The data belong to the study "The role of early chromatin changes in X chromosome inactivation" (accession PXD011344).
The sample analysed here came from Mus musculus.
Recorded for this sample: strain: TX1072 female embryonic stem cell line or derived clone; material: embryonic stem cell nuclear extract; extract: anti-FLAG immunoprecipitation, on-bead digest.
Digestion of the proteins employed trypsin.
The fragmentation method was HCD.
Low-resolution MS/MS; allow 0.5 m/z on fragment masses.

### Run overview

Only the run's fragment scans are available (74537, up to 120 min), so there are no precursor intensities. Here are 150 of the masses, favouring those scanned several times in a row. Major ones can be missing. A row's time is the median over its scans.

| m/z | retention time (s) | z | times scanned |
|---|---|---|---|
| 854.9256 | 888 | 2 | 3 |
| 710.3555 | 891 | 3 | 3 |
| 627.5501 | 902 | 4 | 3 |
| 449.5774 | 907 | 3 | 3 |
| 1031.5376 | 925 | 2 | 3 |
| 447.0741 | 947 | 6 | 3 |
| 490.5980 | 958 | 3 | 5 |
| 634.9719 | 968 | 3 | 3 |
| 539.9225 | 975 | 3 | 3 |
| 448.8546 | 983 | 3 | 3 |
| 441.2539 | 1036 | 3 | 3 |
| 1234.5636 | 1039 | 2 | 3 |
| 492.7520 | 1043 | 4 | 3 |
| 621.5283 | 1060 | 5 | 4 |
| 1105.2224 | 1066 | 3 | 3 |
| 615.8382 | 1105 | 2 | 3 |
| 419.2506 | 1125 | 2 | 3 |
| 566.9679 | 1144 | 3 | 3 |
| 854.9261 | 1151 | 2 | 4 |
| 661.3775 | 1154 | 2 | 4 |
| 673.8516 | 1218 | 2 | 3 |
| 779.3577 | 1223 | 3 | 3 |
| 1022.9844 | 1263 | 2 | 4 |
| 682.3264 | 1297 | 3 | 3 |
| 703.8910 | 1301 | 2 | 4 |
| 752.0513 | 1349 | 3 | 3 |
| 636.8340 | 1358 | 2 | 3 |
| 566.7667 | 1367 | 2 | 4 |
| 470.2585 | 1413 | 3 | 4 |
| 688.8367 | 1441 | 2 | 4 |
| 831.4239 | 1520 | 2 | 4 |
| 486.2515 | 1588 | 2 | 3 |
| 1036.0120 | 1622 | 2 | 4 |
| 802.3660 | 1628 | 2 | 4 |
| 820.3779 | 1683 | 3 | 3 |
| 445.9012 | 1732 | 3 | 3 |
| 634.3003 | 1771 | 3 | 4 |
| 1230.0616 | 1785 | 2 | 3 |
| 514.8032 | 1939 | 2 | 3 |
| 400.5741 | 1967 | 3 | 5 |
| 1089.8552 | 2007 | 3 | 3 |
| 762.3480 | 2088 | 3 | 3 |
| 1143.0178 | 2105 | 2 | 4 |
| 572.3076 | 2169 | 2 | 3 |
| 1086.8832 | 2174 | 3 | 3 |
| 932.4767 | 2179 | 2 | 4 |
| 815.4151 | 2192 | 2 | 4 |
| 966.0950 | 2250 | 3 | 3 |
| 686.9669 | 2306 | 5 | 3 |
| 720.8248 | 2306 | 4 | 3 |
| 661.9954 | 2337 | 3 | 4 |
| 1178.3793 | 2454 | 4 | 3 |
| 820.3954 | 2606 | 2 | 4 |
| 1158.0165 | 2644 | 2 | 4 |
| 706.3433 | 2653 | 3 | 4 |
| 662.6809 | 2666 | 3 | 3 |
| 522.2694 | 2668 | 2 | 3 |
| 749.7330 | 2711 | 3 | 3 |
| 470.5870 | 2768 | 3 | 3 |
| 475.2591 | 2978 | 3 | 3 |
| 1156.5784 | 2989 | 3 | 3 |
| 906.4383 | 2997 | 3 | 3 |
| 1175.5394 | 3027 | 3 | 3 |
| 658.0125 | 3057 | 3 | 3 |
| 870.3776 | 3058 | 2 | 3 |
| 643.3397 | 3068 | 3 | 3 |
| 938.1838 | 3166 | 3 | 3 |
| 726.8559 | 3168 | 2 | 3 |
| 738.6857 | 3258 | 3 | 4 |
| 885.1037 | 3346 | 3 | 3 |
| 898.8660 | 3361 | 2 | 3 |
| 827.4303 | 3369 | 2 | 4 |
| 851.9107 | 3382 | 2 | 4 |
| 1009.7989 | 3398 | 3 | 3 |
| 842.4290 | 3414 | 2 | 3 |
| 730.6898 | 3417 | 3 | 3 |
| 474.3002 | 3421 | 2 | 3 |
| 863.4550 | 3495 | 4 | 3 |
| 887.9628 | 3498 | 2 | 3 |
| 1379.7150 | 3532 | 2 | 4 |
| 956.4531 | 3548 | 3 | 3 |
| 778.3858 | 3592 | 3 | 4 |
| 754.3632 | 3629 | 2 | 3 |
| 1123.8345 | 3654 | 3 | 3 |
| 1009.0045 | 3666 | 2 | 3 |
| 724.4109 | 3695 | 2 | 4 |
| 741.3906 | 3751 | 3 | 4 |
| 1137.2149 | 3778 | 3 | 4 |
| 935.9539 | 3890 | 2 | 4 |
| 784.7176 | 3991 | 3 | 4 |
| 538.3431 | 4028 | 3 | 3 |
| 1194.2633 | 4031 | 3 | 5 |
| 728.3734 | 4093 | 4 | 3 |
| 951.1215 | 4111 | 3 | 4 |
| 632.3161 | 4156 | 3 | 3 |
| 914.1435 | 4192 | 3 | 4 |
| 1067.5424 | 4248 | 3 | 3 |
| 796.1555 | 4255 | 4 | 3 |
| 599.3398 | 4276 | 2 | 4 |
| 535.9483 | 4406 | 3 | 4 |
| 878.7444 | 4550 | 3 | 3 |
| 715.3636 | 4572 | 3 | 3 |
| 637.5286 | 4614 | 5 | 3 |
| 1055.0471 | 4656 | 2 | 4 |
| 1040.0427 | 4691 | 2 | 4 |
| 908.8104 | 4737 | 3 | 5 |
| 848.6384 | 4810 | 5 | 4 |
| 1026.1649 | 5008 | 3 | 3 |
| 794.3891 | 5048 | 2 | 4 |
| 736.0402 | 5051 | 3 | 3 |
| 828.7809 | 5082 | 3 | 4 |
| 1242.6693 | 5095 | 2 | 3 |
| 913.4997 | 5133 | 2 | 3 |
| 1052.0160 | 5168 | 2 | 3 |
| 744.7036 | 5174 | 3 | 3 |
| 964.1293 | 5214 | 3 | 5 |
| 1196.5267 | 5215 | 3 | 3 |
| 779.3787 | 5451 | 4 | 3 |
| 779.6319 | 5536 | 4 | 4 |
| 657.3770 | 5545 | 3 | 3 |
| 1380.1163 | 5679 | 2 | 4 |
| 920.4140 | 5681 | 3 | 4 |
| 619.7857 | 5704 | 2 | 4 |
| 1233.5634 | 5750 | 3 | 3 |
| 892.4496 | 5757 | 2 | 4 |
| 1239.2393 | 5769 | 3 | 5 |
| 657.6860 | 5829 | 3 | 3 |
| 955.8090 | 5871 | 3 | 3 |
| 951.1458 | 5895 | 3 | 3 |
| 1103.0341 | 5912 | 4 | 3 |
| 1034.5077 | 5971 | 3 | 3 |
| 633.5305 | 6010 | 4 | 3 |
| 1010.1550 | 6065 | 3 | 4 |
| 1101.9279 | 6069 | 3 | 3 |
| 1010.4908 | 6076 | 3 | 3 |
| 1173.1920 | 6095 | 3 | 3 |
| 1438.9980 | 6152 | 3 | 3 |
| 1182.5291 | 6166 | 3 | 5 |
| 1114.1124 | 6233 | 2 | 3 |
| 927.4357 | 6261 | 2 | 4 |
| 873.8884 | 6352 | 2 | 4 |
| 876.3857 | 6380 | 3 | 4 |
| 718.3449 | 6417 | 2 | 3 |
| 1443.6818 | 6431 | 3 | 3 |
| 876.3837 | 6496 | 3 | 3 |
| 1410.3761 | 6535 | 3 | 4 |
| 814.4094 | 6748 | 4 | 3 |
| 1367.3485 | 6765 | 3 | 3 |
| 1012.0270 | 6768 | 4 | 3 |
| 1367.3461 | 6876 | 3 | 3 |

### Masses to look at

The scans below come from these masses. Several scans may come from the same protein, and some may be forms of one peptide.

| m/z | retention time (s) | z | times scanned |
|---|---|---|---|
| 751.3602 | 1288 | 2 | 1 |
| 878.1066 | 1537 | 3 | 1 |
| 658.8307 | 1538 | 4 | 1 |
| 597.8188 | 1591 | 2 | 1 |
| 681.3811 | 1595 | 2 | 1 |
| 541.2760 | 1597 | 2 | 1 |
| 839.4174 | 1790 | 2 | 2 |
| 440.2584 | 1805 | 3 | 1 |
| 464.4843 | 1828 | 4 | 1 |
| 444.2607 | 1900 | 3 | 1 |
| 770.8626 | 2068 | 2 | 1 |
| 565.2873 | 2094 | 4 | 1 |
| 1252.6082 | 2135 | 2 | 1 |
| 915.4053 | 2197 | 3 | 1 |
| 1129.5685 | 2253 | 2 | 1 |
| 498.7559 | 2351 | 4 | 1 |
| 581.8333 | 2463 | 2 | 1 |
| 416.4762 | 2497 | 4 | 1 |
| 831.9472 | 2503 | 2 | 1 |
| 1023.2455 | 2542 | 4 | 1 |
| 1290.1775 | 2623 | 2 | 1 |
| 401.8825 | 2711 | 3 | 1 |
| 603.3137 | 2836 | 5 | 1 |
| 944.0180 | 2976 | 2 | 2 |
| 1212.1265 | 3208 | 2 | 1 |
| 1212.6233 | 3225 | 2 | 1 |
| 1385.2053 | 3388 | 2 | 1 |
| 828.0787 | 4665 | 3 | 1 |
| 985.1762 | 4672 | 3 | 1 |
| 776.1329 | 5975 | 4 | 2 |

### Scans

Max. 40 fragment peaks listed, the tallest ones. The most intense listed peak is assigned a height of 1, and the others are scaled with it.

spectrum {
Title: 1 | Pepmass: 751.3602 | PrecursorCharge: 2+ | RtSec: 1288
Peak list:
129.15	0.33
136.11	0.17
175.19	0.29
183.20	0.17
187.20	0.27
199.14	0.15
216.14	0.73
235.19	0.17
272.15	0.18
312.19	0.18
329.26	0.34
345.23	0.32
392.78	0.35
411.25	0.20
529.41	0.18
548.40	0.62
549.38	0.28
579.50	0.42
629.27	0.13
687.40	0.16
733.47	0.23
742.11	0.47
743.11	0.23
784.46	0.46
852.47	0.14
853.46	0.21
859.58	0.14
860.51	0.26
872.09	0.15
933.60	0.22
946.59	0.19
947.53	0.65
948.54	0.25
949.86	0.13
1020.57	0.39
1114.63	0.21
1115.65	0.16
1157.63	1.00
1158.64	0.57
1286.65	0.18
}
Top hit: SQEPISSEDSVAPR
Certainty: 0.99
Alternatives: -
Source protein: KICSTOR complex protein SZT2 (Szt2, A2A9C3)
Interpreted peaks: {"y1": 175.19, "y2": 272.15, "y5": 529.41, "y8": 860.51, "y9": 947.53, "y11": 1157.63, "y11(2+)": 579.50, "y12": 1286.65, "b2": 216.14, "b3": 345.23, "b2-NH3": 199.14, "prec-H2O(2+)": 742.11, "y9 isotope": 948.54, "y11 isotope": 1158.64}

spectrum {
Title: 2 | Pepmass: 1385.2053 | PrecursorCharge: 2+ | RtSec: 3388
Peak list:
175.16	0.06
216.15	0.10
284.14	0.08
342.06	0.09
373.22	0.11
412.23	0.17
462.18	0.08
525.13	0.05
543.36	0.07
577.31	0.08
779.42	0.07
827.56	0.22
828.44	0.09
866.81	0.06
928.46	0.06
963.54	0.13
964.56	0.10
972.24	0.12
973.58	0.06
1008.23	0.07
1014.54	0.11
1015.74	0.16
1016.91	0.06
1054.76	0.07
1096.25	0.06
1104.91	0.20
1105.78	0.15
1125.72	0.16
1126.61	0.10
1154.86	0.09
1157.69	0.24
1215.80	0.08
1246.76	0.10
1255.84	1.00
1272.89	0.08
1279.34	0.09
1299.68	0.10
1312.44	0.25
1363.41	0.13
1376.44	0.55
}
Top hit: GTTPVSKPLEDIEARPDMQLESDLK
Certainty: 0.90
Alternatives: -
Source protein: Supervillin (Svil, Q8K4L3)
Interpreted peaks: {"y4": 462.18, "y8": 963.54, "b6": 543.36, "b11": 1125.72, "b21(2+)": 1154.86, "b24(2+)": 1312.44, "b6-H2O": 525.13, "y20(2+) or y10-H2O": 1157.69, "y22-H2O(2+) or b23-H2O(2+)": 1246.76, "y22(2+) or b23(2+)": 1255.84, "prec-H2O(2+)": 1376.44, "y8 isotope": 964.56, "b11 isotope": 1126.61}

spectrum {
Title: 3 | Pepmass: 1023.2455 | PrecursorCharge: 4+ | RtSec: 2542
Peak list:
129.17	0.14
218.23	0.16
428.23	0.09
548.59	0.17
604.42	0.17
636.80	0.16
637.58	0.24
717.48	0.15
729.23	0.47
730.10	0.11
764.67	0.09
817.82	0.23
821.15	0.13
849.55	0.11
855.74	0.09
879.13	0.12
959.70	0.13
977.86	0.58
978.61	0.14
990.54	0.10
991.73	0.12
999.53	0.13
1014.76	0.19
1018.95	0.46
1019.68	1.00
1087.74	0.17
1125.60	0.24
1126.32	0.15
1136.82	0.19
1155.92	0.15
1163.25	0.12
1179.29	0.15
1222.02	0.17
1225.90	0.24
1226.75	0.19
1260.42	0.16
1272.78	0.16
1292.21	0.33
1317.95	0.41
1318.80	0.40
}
Top hit: unidentified

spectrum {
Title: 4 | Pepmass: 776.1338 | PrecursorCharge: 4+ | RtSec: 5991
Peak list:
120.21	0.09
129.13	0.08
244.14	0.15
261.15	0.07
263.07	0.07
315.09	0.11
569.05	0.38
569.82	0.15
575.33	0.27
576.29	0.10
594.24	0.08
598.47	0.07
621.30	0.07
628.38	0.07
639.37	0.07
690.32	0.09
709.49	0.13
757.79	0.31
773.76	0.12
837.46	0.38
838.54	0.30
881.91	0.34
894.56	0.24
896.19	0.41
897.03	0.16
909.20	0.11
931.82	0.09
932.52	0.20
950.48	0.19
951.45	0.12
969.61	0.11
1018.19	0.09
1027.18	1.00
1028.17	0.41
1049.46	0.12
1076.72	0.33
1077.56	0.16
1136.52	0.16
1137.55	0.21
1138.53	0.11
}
Top hit: SVDHSIPRSPVELEEDFDVIFDPYAPK
Certainty: 0.99
Alternatives: -
Source protein: Supervillin (Svil, Q8K4L3)
Interpreted peaks: {"y2": 244.14, "y3": 315.09, "y5": 575.33, "y6": 690.32, "y7": 837.46, "y8": 950.48, "y9": 1049.46, "b6": 639.37, "b13(2+)": 709.49, "b14(2+)": 773.76, "b16(2+)": 896.19, "b17(2+)": 969.61, "b18(2+)": 1027.18, "b19(2+)": 1076.72, "y1-H2O": 129.13, "y8-H2O": 932.52, "b6-H2O": 621.30, "b18-H2O(2+)": 1018.19, "immonium F": 120.21, "y5 isotope": 576.29, "y8 isotope": 951.45}

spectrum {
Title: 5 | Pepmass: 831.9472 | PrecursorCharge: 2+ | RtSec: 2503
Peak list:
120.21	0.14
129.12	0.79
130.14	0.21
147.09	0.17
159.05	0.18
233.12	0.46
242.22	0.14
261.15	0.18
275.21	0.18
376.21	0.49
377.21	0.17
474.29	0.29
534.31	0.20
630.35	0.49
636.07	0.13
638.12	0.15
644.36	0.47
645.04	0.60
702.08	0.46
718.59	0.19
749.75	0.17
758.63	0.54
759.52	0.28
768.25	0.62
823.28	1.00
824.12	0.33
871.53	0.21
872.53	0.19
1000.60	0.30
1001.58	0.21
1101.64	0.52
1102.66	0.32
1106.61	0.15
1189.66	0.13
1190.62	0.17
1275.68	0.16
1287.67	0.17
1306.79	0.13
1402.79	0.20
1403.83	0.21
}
Top hit: FLDWTELKRPTEK
Certainty: 0.99
Alternatives: -
Source protein: Supervillin (Svil, Q8K4L3)
Interpreted peaks: {"y1": 147.09, "y3": 377.21, "y4": 474.29, "y5": 630.35, "y7": 871.53, "y8": 1000.60, "y9": 1101.64, "y10": 1287.67, "y10(2+)": 644.36, "y11": 1402.79, "y11(2+)": 702.08, "b2": 261.15, "b3": 376.21, "b9": 1189.66, "y1-H2O": 129.12, "a2": 233.12, "a4": 534.31, "y12(2+) or y6": 758.63, "prec-H2O(2+)": 823.28, "immonium W": 159.05, "y8 isotope": 1001.58, "y9 isotope": 1102.66, "y11 isotope": 1403.83}

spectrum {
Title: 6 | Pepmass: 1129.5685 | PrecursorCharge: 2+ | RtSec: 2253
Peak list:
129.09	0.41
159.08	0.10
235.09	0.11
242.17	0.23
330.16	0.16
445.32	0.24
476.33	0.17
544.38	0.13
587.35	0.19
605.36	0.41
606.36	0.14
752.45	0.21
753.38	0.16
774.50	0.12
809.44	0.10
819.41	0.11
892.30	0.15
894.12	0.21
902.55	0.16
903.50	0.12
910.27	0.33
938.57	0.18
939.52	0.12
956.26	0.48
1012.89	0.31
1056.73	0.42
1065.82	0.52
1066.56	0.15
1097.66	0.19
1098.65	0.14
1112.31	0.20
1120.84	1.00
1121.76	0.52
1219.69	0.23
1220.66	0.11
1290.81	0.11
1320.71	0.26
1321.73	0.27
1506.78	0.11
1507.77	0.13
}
Top hit: FSLKEFGETTSEQTEVAARK
Certainty: 0.99
Alternatives: -
Source protein: Supervillin (Svil, Q8K4L3)
Interpreted peaks: {"y4": 445.32, "y5": 544.38, "y7": 774.50, "y8": 902.55, "y11": 1219.69, "y12": 1320.71, "y14": 1506.78, "y16(2+)": 892.30, "y17(2+)": 956.26, "y18(2+)": 1012.89, "b2": 235.09, "b4": 476.33, "b5": 605.36, "b6": 752.45, "b7": 809.44, "b8": 938.57, "y1-H2O": 129.09, "b3-H2O": 330.16, "b5-H2O": 587.35, "prec-H2O(2+)": 1120.84, "b5 isotope": 606.36, "y8 isotope": 903.50, "b8 isotope": 939.52, "y11 isotope": 1220.66, "y12 isotope": 1321.73}

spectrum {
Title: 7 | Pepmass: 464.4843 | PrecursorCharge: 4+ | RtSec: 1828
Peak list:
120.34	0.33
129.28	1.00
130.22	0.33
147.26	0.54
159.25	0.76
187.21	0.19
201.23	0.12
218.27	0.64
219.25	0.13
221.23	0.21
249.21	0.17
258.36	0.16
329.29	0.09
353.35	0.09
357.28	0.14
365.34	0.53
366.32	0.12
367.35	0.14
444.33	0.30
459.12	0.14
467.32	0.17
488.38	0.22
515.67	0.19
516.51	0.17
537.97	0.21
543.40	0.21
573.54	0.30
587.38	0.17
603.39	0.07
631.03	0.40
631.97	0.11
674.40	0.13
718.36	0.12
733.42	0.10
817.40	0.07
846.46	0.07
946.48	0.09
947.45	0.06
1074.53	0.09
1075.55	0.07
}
Top hit: SVKEVMKLDDDETFAK
Certainty: 0.99
Alternatives: -
Source protein: Supervillin (Svil, Q8K4L3)
Interpreted peaks: {"y1": 147.26, "y2": 218.27, "y3": 365.34, "b2": 187.21, "b4": 444.33, "b5": 543.40, "b6": 674.40, "b10(2+)": 573.54, "b11(2+)": 631.03, "y1-H2O": 129.28, "y2-NH3": 201.23, "a2": 159.25, "immonium F": 120.34, "y3 isotope": 366.32}

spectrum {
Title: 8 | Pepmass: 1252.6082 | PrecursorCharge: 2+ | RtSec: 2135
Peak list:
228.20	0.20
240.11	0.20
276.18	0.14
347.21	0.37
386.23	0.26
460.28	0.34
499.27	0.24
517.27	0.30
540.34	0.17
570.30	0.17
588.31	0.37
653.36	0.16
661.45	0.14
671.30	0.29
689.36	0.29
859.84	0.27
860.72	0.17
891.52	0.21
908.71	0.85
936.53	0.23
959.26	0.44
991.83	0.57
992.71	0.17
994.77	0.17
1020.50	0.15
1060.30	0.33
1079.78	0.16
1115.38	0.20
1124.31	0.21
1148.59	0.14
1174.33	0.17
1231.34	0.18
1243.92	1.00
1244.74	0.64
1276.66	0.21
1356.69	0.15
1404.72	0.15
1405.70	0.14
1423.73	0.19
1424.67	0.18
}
Top hit: ASVQMATPGAWKQQESSEQLAEK
Certainty: 0.99
Alternatives: -
Source protein: Supervillin (Svil, Q8K4L3)
Interpreted peaks: {"y2": 276.18, "y3": 347.21, "y4": 460.28, "y8": 891.52, "y9": 1020.50, "y10": 1148.59, "y11": 1276.66, "y12": 1404.72, "y16(2+)": 908.71, "y18(2+)": 994.77, "y19(2+)": 1060.30, "y20(2+)": 1124.31, "b4": 386.23, "b5": 517.27, "b7": 689.36, "b13": 1356.69, "b20(2+)": 1079.78, "b3-H2O": 240.11, "b5-H2O": 499.27, "b7-H2O": 671.30, "a7": 661.45, "b6-H2O or y5-H2O": 570.30, "b6 or y5": 588.31, "y17(2+) or b18(2+)": 959.26, "prec-H2O(2+)": 1243.92, "y12 isotope": 1405.70}

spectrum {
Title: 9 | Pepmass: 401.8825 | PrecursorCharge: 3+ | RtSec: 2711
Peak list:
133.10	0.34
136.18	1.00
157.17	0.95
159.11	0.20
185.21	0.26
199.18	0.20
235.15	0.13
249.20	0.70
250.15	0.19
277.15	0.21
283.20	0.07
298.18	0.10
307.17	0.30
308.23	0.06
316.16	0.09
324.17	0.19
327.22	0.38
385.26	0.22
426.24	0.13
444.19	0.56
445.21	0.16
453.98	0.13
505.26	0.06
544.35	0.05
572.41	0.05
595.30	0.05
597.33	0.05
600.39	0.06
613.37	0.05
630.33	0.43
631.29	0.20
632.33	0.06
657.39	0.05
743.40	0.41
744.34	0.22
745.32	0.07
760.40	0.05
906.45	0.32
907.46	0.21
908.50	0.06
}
Top hit: ALIYLWHGCK
Certainty: 0.99
Alternatives: -
Source protein: Supervillin (Svil, Q8K4L3)
Interpreted peaks: {"y2": 250.15, "y3": 307.17, "y4": 444.19, "y5": 630.33, "y6": 743.40, "y7": 906.45, "y7(2+)": 453.98, "b2": 185.21, "b3": 298.18, "b6": 760.40, "y4-H2O": 426.24, "y5-NH3": 613.37, "a2": 157.17, "immonium Y": 136.18, "immonium W": 159.11, "y4 isotope": 445.21, "y5 isotope": 631.29, "y6 isotope": 744.34, "y7 isotope": 907.46}

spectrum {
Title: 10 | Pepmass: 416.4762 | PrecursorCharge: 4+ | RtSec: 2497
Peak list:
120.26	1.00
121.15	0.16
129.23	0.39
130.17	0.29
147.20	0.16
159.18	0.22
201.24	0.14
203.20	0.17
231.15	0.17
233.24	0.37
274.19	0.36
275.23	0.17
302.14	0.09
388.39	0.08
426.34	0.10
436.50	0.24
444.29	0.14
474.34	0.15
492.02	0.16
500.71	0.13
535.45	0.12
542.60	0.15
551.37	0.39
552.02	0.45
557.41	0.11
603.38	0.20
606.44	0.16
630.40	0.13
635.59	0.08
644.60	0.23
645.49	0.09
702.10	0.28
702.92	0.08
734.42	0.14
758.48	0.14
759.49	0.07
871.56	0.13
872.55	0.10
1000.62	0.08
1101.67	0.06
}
Same neutral mass as scan 5, in a different charge state and at about the same time. Shared peaks include that scan's y1, y4, y5, y7, y8, y9, y10(2+) and y11(2+).
Top hit: FLDWTELKRPTEK
Certainty: 0.99
Alternatives: -
Source protein: Supervillin (Svil, Q8K4L3)
Interpreted peaks: {"y1": 147.20, "y4": 474.34, "y5": 630.40, "y7": 871.56, "y7(2+)": 436.50, "y8": 1000.62, "y9": 1101.67, "y9(2+)": 551.37, "y10(2+)": 644.60, "y11(2+)": 702.10, "y1-H2O": 129.23, "y8-H2O(2+)": 492.02, "y9-H2O(2+)": 542.60, "b7-H2O(2+)": 444.29, "a2": 233.24, "y6 or y12(2+)": 758.48, "immonium F": 120.26, "immonium W": 159.18}

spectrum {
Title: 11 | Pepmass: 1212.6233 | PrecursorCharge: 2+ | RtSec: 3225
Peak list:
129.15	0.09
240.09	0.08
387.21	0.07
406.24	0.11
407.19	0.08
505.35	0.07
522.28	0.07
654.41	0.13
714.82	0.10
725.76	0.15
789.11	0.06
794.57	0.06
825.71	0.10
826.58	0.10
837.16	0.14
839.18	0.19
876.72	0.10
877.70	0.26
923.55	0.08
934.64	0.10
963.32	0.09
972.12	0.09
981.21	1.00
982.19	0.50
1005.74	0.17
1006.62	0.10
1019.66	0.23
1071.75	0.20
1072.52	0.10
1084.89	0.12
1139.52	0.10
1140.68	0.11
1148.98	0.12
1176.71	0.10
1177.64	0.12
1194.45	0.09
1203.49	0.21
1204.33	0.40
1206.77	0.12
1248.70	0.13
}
Top hit: no reliable match

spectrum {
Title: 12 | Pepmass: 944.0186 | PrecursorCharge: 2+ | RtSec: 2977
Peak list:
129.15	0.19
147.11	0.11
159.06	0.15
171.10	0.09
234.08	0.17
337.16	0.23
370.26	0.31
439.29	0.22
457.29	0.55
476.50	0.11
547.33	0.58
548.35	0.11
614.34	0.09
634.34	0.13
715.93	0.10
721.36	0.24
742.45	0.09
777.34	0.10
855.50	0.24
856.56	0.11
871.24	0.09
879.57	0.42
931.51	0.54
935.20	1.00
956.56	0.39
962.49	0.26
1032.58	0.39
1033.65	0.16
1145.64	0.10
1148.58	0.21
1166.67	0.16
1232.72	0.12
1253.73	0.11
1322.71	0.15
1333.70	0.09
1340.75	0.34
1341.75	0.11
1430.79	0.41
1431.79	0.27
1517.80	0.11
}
Top hit: KGLASPTSITPISSPLCSK
Certainty: 0.99
Alternatives: -
Source protein: Supervillin (Svil, Q8K4L3)
Interpreted peaks: {"y1": 147.11, "y2": 234.08, "y3": 337.16, "y5": 547.33, "y6": 634.34, "y7": 721.36, "y9": 931.51, "y10": 1032.58, "y11": 1145.64, "y12": 1232.72, "y13": 1333.70, "y14": 1430.79, "y14(2+)": 715.93, "y15": 1517.80, "b4": 370.26, "b5": 457.29, "b8": 742.45, "b9": 855.50, "b10": 956.56, "b12": 1166.67, "b13": 1253.73, "b14": 1340.75, "y1-H2O": 129.15, "b5-H2O": 439.29, "b12-H2O": 1148.58, "b14-H2O": 1322.71, "b18(2+) or y18-H2O(2+)": 871.24, "prec-H2O(2+)": 935.20, "y5 isotope": 548.35, "b9 isotope": 856.56, "y10 isotope": 1033.65, "b14 isotope": 1341.75, "y14 isotope": 1431.79}

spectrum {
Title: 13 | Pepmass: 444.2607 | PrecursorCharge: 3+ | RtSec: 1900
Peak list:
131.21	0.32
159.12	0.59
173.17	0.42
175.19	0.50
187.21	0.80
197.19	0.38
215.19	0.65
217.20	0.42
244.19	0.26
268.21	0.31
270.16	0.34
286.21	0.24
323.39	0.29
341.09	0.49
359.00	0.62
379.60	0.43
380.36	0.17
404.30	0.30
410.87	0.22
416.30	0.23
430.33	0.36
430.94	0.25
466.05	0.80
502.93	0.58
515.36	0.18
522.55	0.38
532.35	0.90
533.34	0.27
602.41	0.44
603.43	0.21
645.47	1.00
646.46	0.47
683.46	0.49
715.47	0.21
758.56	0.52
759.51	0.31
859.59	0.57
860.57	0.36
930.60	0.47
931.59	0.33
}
Top hit: ASELATLIQTKR
Certainty: 0.99
Alternatives: -
Source protein: Supervillin (Svil, Q8K4L3)
Interpreted peaks: {"y1": 175.19, "y3": 404.30, "y4": 532.35, "y5": 645.47, "y5(2+)": 323.39, "y6": 758.56, "y6(2+)": 379.60, "y7": 859.59, "y7(2+)": 430.33, "y8": 930.60, "y8(2+)": 466.05, "y9(2+)": 522.55, "b2": 159.12, "y2-NH3": 286.21, "b3-H2O": 270.16, "a2": 131.21, "y4 isotope": 533.34, "y5 isotope": 646.46, "y6 isotope": 759.51, "y7 isotope": 860.57, "y8 isotope": 931.59}

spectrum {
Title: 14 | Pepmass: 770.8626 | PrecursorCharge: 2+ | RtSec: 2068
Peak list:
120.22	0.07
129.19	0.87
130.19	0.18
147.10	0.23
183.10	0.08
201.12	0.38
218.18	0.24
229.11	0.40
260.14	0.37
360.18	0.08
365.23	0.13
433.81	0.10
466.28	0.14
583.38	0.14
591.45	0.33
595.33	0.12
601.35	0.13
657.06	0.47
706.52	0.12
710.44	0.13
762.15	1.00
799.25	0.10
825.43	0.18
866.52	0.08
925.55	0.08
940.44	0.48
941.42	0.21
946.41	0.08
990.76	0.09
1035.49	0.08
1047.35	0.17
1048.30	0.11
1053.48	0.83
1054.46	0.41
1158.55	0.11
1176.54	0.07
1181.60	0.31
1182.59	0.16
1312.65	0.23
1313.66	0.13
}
Against scan 7, this peptide measures about 314.20 Da lighter. Recurring here: that scan's y1, y2 and y3. Moved by the same mass: scan 7's b5 to 229.11 (b2 here), b6 to 360.18 (b3 here).
Top hit: EVMKLDDDETFAK
Certainty: 0.99
Alternatives: -
Source protein: Supervillin (Svil, Q8K4L3)
Interpreted peaks: {"y1": 147.10, "y2": 218.18, "y3": 365.23, "y4": 466.28, "y5": 595.33, "y6": 710.44, "y7": 825.43, "y8": 940.44, "y9": 1053.48, "y10": 1181.60, "y10(2+)": 591.45, "y11": 1312.65, "y11(2+)": 657.06, "y12(2+)": 706.52, "b2": 229.11, "b3": 360.18, "b5": 601.35, "b8": 946.41, "b10": 1176.54, "y1-H2O": 129.19, "y9-H2O": 1035.49, "b5-H2O": 583.38, "b10-H2O": 1158.55, "a2": 201.12, "prec-H2O(2+)": 762.15, "immonium F": 120.22, "y8 isotope": 941.42, "y9 isotope": 1054.46, "y10 isotope": 1182.59, "y11 isotope": 1313.66}

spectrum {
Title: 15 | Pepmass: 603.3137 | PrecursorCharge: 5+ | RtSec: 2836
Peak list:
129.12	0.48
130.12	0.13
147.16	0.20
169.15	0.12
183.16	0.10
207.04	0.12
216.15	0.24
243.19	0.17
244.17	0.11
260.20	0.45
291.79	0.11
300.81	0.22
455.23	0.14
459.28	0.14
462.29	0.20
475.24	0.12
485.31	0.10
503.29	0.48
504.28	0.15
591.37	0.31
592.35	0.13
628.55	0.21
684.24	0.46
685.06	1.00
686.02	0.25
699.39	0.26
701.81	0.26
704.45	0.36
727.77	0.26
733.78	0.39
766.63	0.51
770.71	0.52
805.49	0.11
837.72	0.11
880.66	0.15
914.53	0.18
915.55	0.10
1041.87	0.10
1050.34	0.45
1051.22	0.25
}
Top hit: SRGTTPVSKPLEDIEARPDMQLESDLK
Certainty: 0.99
Alternatives: -
Source protein: Supervillin (Svil, Q8K4L3)
Interpreted peaks: {"y1": 147.16, "y2": 260.20, "y4": 462.29, "y5": 591.37, "y6": 704.45, "y12(2+)": 701.81, "y13(2+)": 766.63, "y15(2+)": 880.66, "y18(2+)": 1050.34, "y22(3+)": 837.72, "b5": 503.29, "b6(2+)": 300.81, "b7": 699.39, "b9": 914.53, "b13(2+)": 685.06, "b19(3+)": 684.24, "b20(3+)": 727.77, "b21(3+)": 770.71, "y1-H2O": 129.12, "y2-NH3": 243.19, "b5-H2O": 485.31, "a2": 216.15, "a5": 475.24, "b5 isotope": 504.28, "y5 isotope": 592.35, "b9 isotope": 915.55}

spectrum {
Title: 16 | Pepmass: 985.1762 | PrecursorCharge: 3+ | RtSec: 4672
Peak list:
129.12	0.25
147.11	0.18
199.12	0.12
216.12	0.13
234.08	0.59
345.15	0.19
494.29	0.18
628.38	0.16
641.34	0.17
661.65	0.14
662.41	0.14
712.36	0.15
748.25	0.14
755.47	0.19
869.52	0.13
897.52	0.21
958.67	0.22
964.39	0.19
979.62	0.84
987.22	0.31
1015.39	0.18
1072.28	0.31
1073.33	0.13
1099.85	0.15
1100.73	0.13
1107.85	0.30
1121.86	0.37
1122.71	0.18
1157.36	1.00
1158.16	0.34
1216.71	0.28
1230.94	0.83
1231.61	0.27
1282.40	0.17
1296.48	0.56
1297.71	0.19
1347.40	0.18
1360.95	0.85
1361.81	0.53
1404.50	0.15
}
Top hit: LLAARDDLLQEYTEQRLNVAFMESK
Certainty: 0.99
Alternatives: -
Source protein: Supervillin (Svil, Q8K4L3)
Interpreted peaks: {"y1": 147.11, "y2": 234.08, "y4": 494.29, "y5": 641.34, "y6": 712.36, "y16(2+)": 987.22, "b7": 755.47, "b16(2+)": 958.67, "b17(2+)": 1015.39, "b18(2+)": 1072.28, "b19(2+)": 1121.86, "b19(3+)": 748.25, "b20(2+)": 1157.36, "b21(2+)": 1230.94, "b22(2+)": 1296.48, "b23(2+)": 1360.95, "b24(2+)": 1404.50, "y1-H2O": 129.12, "y2-H2O": 216.12, "y3-H2O": 345.15, "a2": 199.12, "prec-H2O(3+)": 979.62}

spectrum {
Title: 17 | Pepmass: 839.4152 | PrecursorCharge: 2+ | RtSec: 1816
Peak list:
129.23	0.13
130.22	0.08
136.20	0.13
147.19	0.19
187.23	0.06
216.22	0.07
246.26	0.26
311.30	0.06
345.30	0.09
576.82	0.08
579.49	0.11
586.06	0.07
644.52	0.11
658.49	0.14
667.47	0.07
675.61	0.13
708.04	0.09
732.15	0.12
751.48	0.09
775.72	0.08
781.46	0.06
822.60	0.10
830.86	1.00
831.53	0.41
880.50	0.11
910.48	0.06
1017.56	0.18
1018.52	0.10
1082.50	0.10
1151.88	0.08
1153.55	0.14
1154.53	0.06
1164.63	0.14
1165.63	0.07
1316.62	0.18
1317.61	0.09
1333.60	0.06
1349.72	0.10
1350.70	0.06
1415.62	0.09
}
Top hit: QSIGQFHEGDAYVVK
Certainty: 0.99
Alternatives: -
Source protein: Supervillin (Svil, Q8K4L3)
Interpreted peaks: {"y1": 147.19, "y2": 246.26, "y3": 345.30, "y5": 579.49, "y7": 751.48, "y8": 880.50, "y9": 1017.56, "y10": 1164.63, "y12": 1349.72, "y12(2+)": 675.61, "y13(2+)": 732.15, "y14(2+)": 775.72, "b2": 216.22, "b11(2+)": 586.06, "b12": 1333.60, "b12(2+)": 667.47, "y1-H2O": 129.23, "b3-H2O": 311.30, "b7-NH3": 781.46, "b8-NH3": 910.48, "b10-NH3": 1082.50, "b11-NH3": 1153.55, "b11-H2O(2+)": 576.82, "b12-NH3": 1316.62, "b12-H2O(2+)": 658.49, "b13-NH3": 1415.62, "b13-H2O(2+)": 708.04, "prec-H2O(2+)": 830.86, "immonium Y": 136.20, "y9 isotope": 1018.52, "b11-NH3 isotope": 1154.53, "y10 isotope": 1165.63, "b12-NH3 isotope": 1317.61, "y12 isotope": 1350.70}

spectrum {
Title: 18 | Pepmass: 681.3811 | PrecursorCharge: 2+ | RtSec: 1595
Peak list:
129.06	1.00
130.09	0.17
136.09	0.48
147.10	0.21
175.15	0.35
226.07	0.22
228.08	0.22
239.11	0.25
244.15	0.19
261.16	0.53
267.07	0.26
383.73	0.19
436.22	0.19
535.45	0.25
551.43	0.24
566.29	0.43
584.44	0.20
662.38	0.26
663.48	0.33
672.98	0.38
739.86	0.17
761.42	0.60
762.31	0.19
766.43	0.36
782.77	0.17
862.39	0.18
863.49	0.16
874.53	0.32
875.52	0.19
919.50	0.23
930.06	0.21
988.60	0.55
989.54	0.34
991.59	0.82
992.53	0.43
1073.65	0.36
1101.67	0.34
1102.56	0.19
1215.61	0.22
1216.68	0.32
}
Top hit: SRTSMVVLNINK
Certainty: 0.99
Alternatives: -
Source protein: Supervillin (Svil, Q8K4L3)
Interpreted peaks: {"y1": 147.10, "y2": 261.16, "b2": 244.15, "b6": 662.38, "b7": 761.42, "b8": 874.53, "b9": 988.60, "b10": 1101.67, "b11": 1215.61, "y1-H2O": 129.06, "y5-NH3": 584.44, "b2-H2O": 226.07, "a5": 535.45, "b7 isotope": 762.31, "b8 isotope": 875.52, "b9 isotope": 989.54, "b10 isotope": 1102.56}

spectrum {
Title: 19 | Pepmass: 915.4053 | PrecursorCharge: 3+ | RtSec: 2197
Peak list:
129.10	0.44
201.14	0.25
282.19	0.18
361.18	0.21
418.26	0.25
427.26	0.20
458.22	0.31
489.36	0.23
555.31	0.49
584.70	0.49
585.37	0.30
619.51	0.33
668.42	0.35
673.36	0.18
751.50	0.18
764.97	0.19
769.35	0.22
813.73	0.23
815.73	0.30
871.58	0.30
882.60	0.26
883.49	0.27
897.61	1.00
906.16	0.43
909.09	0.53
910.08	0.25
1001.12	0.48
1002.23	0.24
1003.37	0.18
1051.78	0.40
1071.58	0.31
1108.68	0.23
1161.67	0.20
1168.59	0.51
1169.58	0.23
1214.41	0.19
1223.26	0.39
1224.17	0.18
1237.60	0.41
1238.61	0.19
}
Top hit: LSVDNNTSATDYKS[Phospho]PPAENSDSPVR
Certainty: 0.50
Alternatives: LSVDNNTSATDY[Phospho]KSPPAENSDSPVR [0.35]
Source protein: Supervillin (Svil, Q8K4L3)
Interpreted peaks (top candidate): {"y4": 458.22, "y10": 1071.58, "y11": 1168.59, "y12(2+)": 668.42, "y14(2+)": 813.73, "y15(2+)": 871.58, "y18(2+)": 1001.12, "y19(2+)": 1051.78, "y20(2+)": 1108.68, "y22(2+)": 1223.26, "y22(3+)": 815.73, "b2": 201.14, "y12-H3PO4(2+)": 619.51, "y14-H3PO4(2+)": 764.97, "b3-H2O": 282.19, "y11 isotope": 1169.58}

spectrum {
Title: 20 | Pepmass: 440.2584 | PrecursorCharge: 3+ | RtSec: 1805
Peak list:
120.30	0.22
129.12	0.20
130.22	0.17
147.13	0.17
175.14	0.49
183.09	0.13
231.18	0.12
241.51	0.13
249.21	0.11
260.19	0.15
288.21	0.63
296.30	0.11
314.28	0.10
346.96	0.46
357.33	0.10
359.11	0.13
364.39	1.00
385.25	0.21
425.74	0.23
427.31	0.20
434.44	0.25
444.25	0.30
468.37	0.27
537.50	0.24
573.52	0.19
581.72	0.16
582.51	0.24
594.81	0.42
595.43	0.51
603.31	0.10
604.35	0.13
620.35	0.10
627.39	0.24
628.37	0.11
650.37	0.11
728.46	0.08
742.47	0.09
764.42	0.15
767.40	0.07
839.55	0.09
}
Top hit: LDRLETFLRR
Certainty: 0.99
Alternatives: -
Source protein: Supervillin (Svil, Q8K4L3)
Interpreted peaks: {"y1": 175.14, "y3": 444.25, "y4(2+)": 296.30, "y5(2+)": 346.96, "y8(3+)": 364.39, "y9(2+)": 603.31, "b3": 385.25, "b5": 627.39, "b6": 728.46, "y3-NH3": 427.31, "a3": 357.33, "b5(2+) or y2-NH3": 314.28, "prec-H2O(3+)": 434.44, "immonium F": 120.30, "b5 isotope": 628.37}

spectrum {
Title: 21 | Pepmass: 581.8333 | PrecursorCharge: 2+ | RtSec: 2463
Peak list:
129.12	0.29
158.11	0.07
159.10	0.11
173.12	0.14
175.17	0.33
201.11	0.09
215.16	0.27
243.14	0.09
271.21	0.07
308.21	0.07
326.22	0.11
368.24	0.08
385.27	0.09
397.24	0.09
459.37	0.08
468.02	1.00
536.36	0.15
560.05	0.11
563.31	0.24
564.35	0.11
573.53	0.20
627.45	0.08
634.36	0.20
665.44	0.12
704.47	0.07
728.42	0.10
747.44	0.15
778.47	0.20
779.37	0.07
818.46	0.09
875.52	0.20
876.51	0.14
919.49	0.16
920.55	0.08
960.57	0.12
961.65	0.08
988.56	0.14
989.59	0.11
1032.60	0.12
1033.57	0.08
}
Against scan 20, the neutral mass is about 156.10 Da lighter. The peaks in common include that scan's b3, b5, b6 and y1.
Top hit: LDRLETFLR
Certainty: 0.99
Alternatives: -
Source protein: Supervillin (Svil, Q8K4L3)
Interpreted peaks: {"y1": 175.17, "y4": 536.36, "y5": 665.44, "y6": 778.47, "y7(2+)": 468.02, "b3": 385.27, "b5": 627.45, "b6": 728.42, "b7": 875.52, "b8": 988.56, "y1-NH3": 158.11, "y2-NH3": 271.21, "y8-NH3": 1032.60, "b3-NH3": 368.24, "a2": 201.11, "a8": 960.57, "y6 isotope": 779.37, "b7 isotope": 876.51, "b8 isotope": 989.59, "y8-NH3 isotope": 1033.57}

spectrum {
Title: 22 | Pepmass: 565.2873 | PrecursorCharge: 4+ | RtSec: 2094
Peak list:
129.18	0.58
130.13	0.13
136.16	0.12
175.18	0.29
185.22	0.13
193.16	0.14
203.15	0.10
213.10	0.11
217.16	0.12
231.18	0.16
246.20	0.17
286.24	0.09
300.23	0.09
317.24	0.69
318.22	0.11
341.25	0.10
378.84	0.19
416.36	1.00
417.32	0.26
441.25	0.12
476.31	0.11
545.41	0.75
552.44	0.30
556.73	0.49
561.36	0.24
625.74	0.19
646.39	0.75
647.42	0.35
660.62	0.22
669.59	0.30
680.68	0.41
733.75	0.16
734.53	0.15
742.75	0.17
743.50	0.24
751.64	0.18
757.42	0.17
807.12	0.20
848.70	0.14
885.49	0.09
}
Top hit: KFSLKEFGETTSEQTEVAAR
Certainty: 0.90
Alternatives: -
Source protein: Supervillin (Svil, Q8K4L3)
Interpreted peaks: {"y1": 175.18, "y2": 246.20, "y3": 317.24, "y4": 416.36, "y5": 545.41, "y6": 646.39, "b4": 476.31, "b14(2+)": 807.12, "y3-NH3": 300.23, "y7-NH3": 757.42, "y8-H2O": 885.49, "b12-H2O(2+)": 669.59, "b15-H2O(2+)": 848.70, "y4 isotope": 417.32, "y6 isotope": 647.42}

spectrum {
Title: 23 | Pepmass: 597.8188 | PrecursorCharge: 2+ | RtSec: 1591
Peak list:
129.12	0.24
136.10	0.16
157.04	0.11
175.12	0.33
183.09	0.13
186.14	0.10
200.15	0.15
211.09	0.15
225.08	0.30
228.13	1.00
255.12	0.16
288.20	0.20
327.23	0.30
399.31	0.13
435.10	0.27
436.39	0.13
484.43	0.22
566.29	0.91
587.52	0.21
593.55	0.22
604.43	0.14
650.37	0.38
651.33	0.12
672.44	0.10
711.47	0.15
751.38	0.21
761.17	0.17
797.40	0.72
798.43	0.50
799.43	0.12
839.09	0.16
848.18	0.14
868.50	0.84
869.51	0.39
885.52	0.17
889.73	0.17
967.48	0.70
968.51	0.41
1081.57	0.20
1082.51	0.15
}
Top hit: LNVAFMESKR
Certainty: 0.99
Alternatives: -
Source protein: Supervillin (Svil, Q8K4L3)
Interpreted peaks: {"y1": 175.12, "y5": 650.37, "y6": 797.40, "y6(2+)": 399.31, "y7": 868.50, "y8": 967.48, "y8(2+)": 484.43, "y9": 1081.57, "b2": 228.13, "b3": 327.23, "y1-H2O": 157.04, "b2-NH3": 211.09, "a2": 200.15, "y5 isotope": 651.33, "y7 isotope": 869.51, "y8 isotope": 968.51, "y9 isotope": 1082.51}

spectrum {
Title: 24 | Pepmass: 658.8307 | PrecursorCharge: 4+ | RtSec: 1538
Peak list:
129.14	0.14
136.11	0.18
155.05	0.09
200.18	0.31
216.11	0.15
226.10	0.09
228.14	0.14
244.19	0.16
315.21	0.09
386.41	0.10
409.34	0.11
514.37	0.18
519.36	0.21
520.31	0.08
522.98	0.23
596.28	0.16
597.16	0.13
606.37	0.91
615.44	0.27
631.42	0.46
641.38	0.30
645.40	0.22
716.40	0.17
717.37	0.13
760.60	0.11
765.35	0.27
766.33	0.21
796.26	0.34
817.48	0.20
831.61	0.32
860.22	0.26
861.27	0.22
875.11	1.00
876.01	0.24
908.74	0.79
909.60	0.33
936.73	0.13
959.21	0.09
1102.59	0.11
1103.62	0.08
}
Compared with scan 8, this peptide measures about 128.09 Da heavier. Recurring here: that scan's y16(2+). Shifted by that mass: scan 8's b4 to 514.37 (b5 here), b5 to 645.40 (b6 here), b7 to 817.48 (b8 here).
Top hit: KASVQMATPGAWKQQESSEQLAEK
Certainty: 0.90
Alternatives: -
Source protein: Supervillin (Svil, Q8K4L3)
Interpreted peaks: {"y13(2+)": 796.26, "y14(2+)": 831.61, "y15(2+)": 860.22, "y16(2+)": 908.74, "y17(2+)": 959.21, "b2": 200.18, "b4": 386.41, "b5": 514.37, "b6": 645.40, "b7": 716.40, "b8": 817.48, "b8(2+)": 409.34, "y1-H2O": 129.14}

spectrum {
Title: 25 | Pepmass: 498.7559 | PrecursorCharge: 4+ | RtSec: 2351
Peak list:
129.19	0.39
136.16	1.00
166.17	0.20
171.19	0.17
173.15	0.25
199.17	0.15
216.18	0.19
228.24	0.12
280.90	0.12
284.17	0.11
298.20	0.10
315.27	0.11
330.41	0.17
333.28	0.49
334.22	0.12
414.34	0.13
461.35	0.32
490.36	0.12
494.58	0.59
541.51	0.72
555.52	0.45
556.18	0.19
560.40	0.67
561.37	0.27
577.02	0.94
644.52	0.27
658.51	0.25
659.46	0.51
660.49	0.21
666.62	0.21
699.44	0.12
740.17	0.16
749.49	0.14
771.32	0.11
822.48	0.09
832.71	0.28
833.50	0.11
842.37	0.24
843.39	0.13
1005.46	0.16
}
Against scan 17, the neutral mass is about 314.18 Da heavier. Shared peaks include that scan's b2. Moved by the same mass, divided by the ion's charge: that scan's y1 to 461.35 (y3 here), y2 to 560.40 (y4 here), y3 to 659.46 (y5 here), y12(2+) to 832.71 (y14(2+) here).
Top hit: QSIGQFHEGDAYVVKWK
Certainty: 0.99
Alternatives: -
Source protein: Supervillin (Svil, Q8K4L3)
Interpreted peaks: {"y2": 333.28, "y3": 461.35, "y4": 560.40, "y4(2+)": 280.90, "y5": 659.46, "y5(2+)": 330.41, "y6": 822.48, "y11(2+)": 666.62, "y12(2+)": 740.17, "y14(2+)": 832.71, "y14(3+)": 555.52, "b2": 216.18, "y1-H2O": 129.19, "y2-H2O": 315.27, "b2-NH3": 199.17, "b10-H2O(2+)": 541.51, "b11-H2O(2+)": 577.02, "b12-H2O(2+)": 658.51, "prec-H2O(4+)": 494.58, "immonium Y": 136.16, "y4 isotope": 561.37, "y5 isotope": 660.49}

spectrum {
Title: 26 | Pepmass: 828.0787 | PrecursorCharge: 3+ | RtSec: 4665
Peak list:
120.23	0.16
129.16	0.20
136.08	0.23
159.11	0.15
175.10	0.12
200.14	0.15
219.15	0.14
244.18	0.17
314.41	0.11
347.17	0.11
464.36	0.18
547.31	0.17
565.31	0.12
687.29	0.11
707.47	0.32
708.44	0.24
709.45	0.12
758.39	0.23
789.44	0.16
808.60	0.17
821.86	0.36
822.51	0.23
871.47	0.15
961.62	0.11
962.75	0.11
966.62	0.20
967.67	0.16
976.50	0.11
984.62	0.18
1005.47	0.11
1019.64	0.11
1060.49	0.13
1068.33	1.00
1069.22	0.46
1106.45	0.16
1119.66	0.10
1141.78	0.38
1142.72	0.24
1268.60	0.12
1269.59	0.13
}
Top hit: QAFPNTNRWFLTCINQPQFR picked at isotope +1
Certainty: 0.40
Alternatives: something unlisted [0.60]
Source protein: Elongation factor 1-gamma (Eef1g, Q9D8N0), if the peptide is right
Interpreted peaks: {"y1": 175.10, "y4": 547.31, "y6": 789.44, "y8": 1005.47, "y9": 1106.45, "y16(2+)": 1019.64, "y17(2+)": 1068.33, "y18(2+)": 1141.78, "b2": 200.14, "b3": 347.17, "prec-H2O(3+)": 821.86, "immonium F": 120.23, "immonium W": 159.11}

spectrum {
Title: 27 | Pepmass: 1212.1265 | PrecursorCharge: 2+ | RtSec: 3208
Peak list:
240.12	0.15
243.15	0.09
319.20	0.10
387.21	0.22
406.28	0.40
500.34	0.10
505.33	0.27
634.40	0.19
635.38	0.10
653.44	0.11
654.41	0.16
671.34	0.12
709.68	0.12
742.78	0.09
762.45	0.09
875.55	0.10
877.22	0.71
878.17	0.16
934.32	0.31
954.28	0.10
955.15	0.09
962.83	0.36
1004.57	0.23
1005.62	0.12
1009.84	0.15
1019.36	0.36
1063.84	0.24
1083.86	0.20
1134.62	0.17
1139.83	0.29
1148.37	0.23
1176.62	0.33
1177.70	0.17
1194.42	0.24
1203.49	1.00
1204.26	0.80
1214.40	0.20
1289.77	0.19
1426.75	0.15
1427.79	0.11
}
Top hit: GSLELGNPSAAHLGDELKEVSTAK
Certainty: 0.99
Alternatives: -
Source protein: Supervillin (Svil, Q8K4L3)
Interpreted peaks: {"y3": 319.20, "y4": 406.28, "y5": 505.33, "y6": 634.40, "y7": 762.45, "y8": 875.55, "y9": 1004.57, "y11": 1176.62, "y12": 1289.77, "y13": 1426.75, "y17(2+)": 877.22, "y18(2+)": 934.32, "y19(2+)": 962.83, "y20(2+)": 1019.36, "y21(2+)": 1083.86, "b4": 387.21, "b5": 500.34, "b7": 671.34, "b12": 1134.62, "b3-H2O": 240.12, "b7-H2O": 653.44, "b7-NH3": 654.41, "prec-H2O(2+)": 1203.49, "y6 isotope": 635.38, "y9 isotope": 1005.62, "y11 isotope": 1177.70, "y13 isotope": 1427.79}

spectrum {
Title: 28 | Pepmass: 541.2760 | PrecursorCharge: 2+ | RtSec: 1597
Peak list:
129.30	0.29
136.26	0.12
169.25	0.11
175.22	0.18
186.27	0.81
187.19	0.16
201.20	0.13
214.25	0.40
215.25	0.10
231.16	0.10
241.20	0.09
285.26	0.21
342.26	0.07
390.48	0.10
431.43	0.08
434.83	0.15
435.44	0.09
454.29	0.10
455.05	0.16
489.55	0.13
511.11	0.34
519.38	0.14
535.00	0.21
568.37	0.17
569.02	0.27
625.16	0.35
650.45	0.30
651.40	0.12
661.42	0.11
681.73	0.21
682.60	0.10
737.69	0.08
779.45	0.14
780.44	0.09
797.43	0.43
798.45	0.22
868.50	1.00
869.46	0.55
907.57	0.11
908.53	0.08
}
Relative to scan 23, the neutral mass is about 113.09 Da lighter. Recurring here: that scan's y1, y5, y6 and y7. Shifted by that mass: that scan's b3 to 214.25 (b2 here).
Top hit: NVAFMESKR
Certainty: 0.99
Alternatives: -
Source protein: Supervillin (Svil, Q8K4L3)
Interpreted peaks: {"y1": 175.22, "y4": 519.38, "y5": 650.45, "y6": 797.43, "y7": 868.50, "y7(2+)": 434.83, "b2": 214.25, "b3": 285.26, "b7": 779.45, "b8": 907.57, "b8(2+)": 454.29, "a2": 186.27, "y3 or y6-H2O(2+)": 390.48, "y5 isotope": 651.40, "y6 isotope": 798.45, "y7 isotope": 869.46, "b8 isotope": 908.53}

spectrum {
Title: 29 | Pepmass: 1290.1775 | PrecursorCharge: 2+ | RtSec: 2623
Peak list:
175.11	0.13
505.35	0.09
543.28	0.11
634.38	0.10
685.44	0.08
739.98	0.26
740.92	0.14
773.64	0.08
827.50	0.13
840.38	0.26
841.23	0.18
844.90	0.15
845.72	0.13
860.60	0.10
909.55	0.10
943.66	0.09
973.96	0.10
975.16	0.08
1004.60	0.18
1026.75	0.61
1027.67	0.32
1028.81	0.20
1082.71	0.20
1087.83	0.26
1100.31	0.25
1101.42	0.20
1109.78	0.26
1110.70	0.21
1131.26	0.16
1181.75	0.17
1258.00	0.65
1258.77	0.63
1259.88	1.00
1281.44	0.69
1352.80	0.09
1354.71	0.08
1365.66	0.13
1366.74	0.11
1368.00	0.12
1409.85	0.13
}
Compared with scan 27, the neutral mass is about 156.10 Da heavier. Recurring here: that scan's y5, y6 and y9. Moved by the same mass: scan 27's b4 to 543.28 (b5 here), b7 to 827.50 (b8 here).
Top hit: RGSLELGNPSAAHLGDELKEVSTAK
Certainty: 0.90
Alternatives: -
Source protein: Supervillin (Svil, Q8K4L3)
Interpreted peaks: {"y5": 505.35, "y6": 634.38, "y9": 1004.60, "b5": 543.28, "b8": 827.50, "b11": 1082.71, "b18(2+)": 909.55, "b21(2+)": 1087.83, "b23(2+)": 1181.75, "y13-NH3": 1409.85, "a7": 685.44, "b22(2+) or y22-H2O(2+)": 1131.26, "prec-H2O(2+)": 1281.44}

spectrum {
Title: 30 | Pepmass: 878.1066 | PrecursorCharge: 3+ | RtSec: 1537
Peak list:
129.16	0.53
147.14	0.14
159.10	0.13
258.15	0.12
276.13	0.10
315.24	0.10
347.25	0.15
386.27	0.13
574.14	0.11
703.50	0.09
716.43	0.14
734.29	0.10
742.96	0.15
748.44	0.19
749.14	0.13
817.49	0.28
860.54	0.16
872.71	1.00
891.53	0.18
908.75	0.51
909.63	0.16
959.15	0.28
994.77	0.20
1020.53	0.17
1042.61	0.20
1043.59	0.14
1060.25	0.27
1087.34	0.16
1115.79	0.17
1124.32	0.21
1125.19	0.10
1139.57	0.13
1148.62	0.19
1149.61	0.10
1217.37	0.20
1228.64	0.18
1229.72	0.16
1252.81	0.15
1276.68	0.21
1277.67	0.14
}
Same neutral mass as scan 24, in a different charge state and at about the same time. Shared peaks include scan 24's b4, b7, b8, y16(2+) and y17(2+).
Top hit: KASVQMATPGAWKQQESSEQLAEK
Certainty: 0.99
Alternatives: -
Source protein: Supervillin (Svil, Q8K4L3)
Interpreted peaks: {"y1": 147.14, "y2": 276.13, "y3": 347.25, "y8": 891.53, "y9": 1020.53, "y10": 1148.62, "y11": 1276.68, "y16(2+)": 908.75, "y17(2+)": 959.15, "y18(2+)": 994.77, "y19(2+)": 1060.25, "y20(2+)": 1124.32, "y22(2+)": 1217.37, "y23(2+)": 1252.81, "b4": 386.27, "b7": 716.43, "b8": 817.49, "b11": 1042.61, "b12": 1228.64, "b14(2+)": 742.96, "b20(2+)": 1087.34, "y1-H2O": 129.16, "y2-H2O or b5(2+)": 258.15, "immonium W": 159.10, "b11 isotope": 1043.59, "y10 isotope": 1149.61, "b12 isotope": 1229.72, "y11 isotope": 1277.67}

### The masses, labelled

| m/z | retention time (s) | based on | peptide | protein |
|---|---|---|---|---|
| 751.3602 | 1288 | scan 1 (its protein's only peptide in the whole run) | SQEPISSEDSVAPR | Szt2 (rests on one peptide) |
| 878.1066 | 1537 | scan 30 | KASVQMATPGAWKQQESSEQLAEK | Svil |
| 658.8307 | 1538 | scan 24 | KASVQMATPGAWKQQESSEQLAEK | Svil |
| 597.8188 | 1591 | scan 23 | LNVAFMESKR | Svil |
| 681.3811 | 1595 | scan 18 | SRTSMVVLNINK | Svil |
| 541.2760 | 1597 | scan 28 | NVAFMESKR | Svil |
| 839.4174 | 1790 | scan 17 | QSIGQFHEGDAYVVK | Svil |
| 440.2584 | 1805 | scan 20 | LDRLETFLRR | Svil |
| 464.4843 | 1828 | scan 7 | SVKEVMKLDDDETFAK | Svil |
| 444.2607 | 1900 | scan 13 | ASELATLIQTKR | Svil |
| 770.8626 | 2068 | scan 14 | EVMKLDDDETFAK | Svil |
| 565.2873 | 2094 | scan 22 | KFSLKEFGETTSEQTEVAAR | Svil |
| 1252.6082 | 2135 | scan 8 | ASVQMATPGAWKQQESSEQLAEK | Svil |
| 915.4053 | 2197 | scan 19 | LSVDNNTSATDYKS[Phospho]PPAENSDSPVR (site uncertain) | Svil |
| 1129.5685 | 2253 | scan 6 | FSLKEFGETTSEQTEVAARK | Svil |
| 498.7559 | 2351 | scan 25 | QSIGQFHEGDAYVVKWK | Svil |
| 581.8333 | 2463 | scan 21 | LDRLETFLR | Svil |
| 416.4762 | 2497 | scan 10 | FLDWTELKRPTEK | Svil |
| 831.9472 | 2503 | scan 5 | FLDWTELKRPTEK | Svil |
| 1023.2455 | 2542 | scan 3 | unassigned | - |
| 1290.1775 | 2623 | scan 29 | RGSLELGNPSAAHLGDELKEVSTAK | Svil |
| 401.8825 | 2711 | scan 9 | ALIYLWHGCK | Svil |
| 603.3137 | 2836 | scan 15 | SRGTTPVSKPLEDIEARPDMQLESDLK | Svil |
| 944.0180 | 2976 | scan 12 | KGLASPTSITPISSPLCSK | Svil |
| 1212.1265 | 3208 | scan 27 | GSLELGNPSAAHLGDELKEVSTAK | Svil |
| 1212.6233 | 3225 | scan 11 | unassigned | - |
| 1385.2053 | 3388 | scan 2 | GTTPVSKPLEDIEARPDMQLESDLK | Svil |
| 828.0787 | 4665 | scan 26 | QAFPNTNRWFLTCINQPQFR picked at isotope +1 (only a guess) | Eef1g, if the peptide is right |
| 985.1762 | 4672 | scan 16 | LLAARDDLLQEYTEQRLNVAFMESK | Svil |
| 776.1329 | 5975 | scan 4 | SVDHSIPRSPVELEEDFDVIFDPYAPK | Svil |

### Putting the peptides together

- Scans 2, 4, 5, 6, 7, 8, 9, 10, 12, 13, 14, 15, 16, 17, 18, 19, 20, 21, 22, 23, 24, 25, 27, 28, 29 and 30: 24 peptides of Supervillin (Svil, Q8K4L3). These scans cover residues 856-880, 958-982, 1009-1052, 1177-1232, 1251-1266, 1270-1296, 1323-1348, 1452-1463, 1635-1647, 1726-1742 and 1864-1885 of its 2170 residues.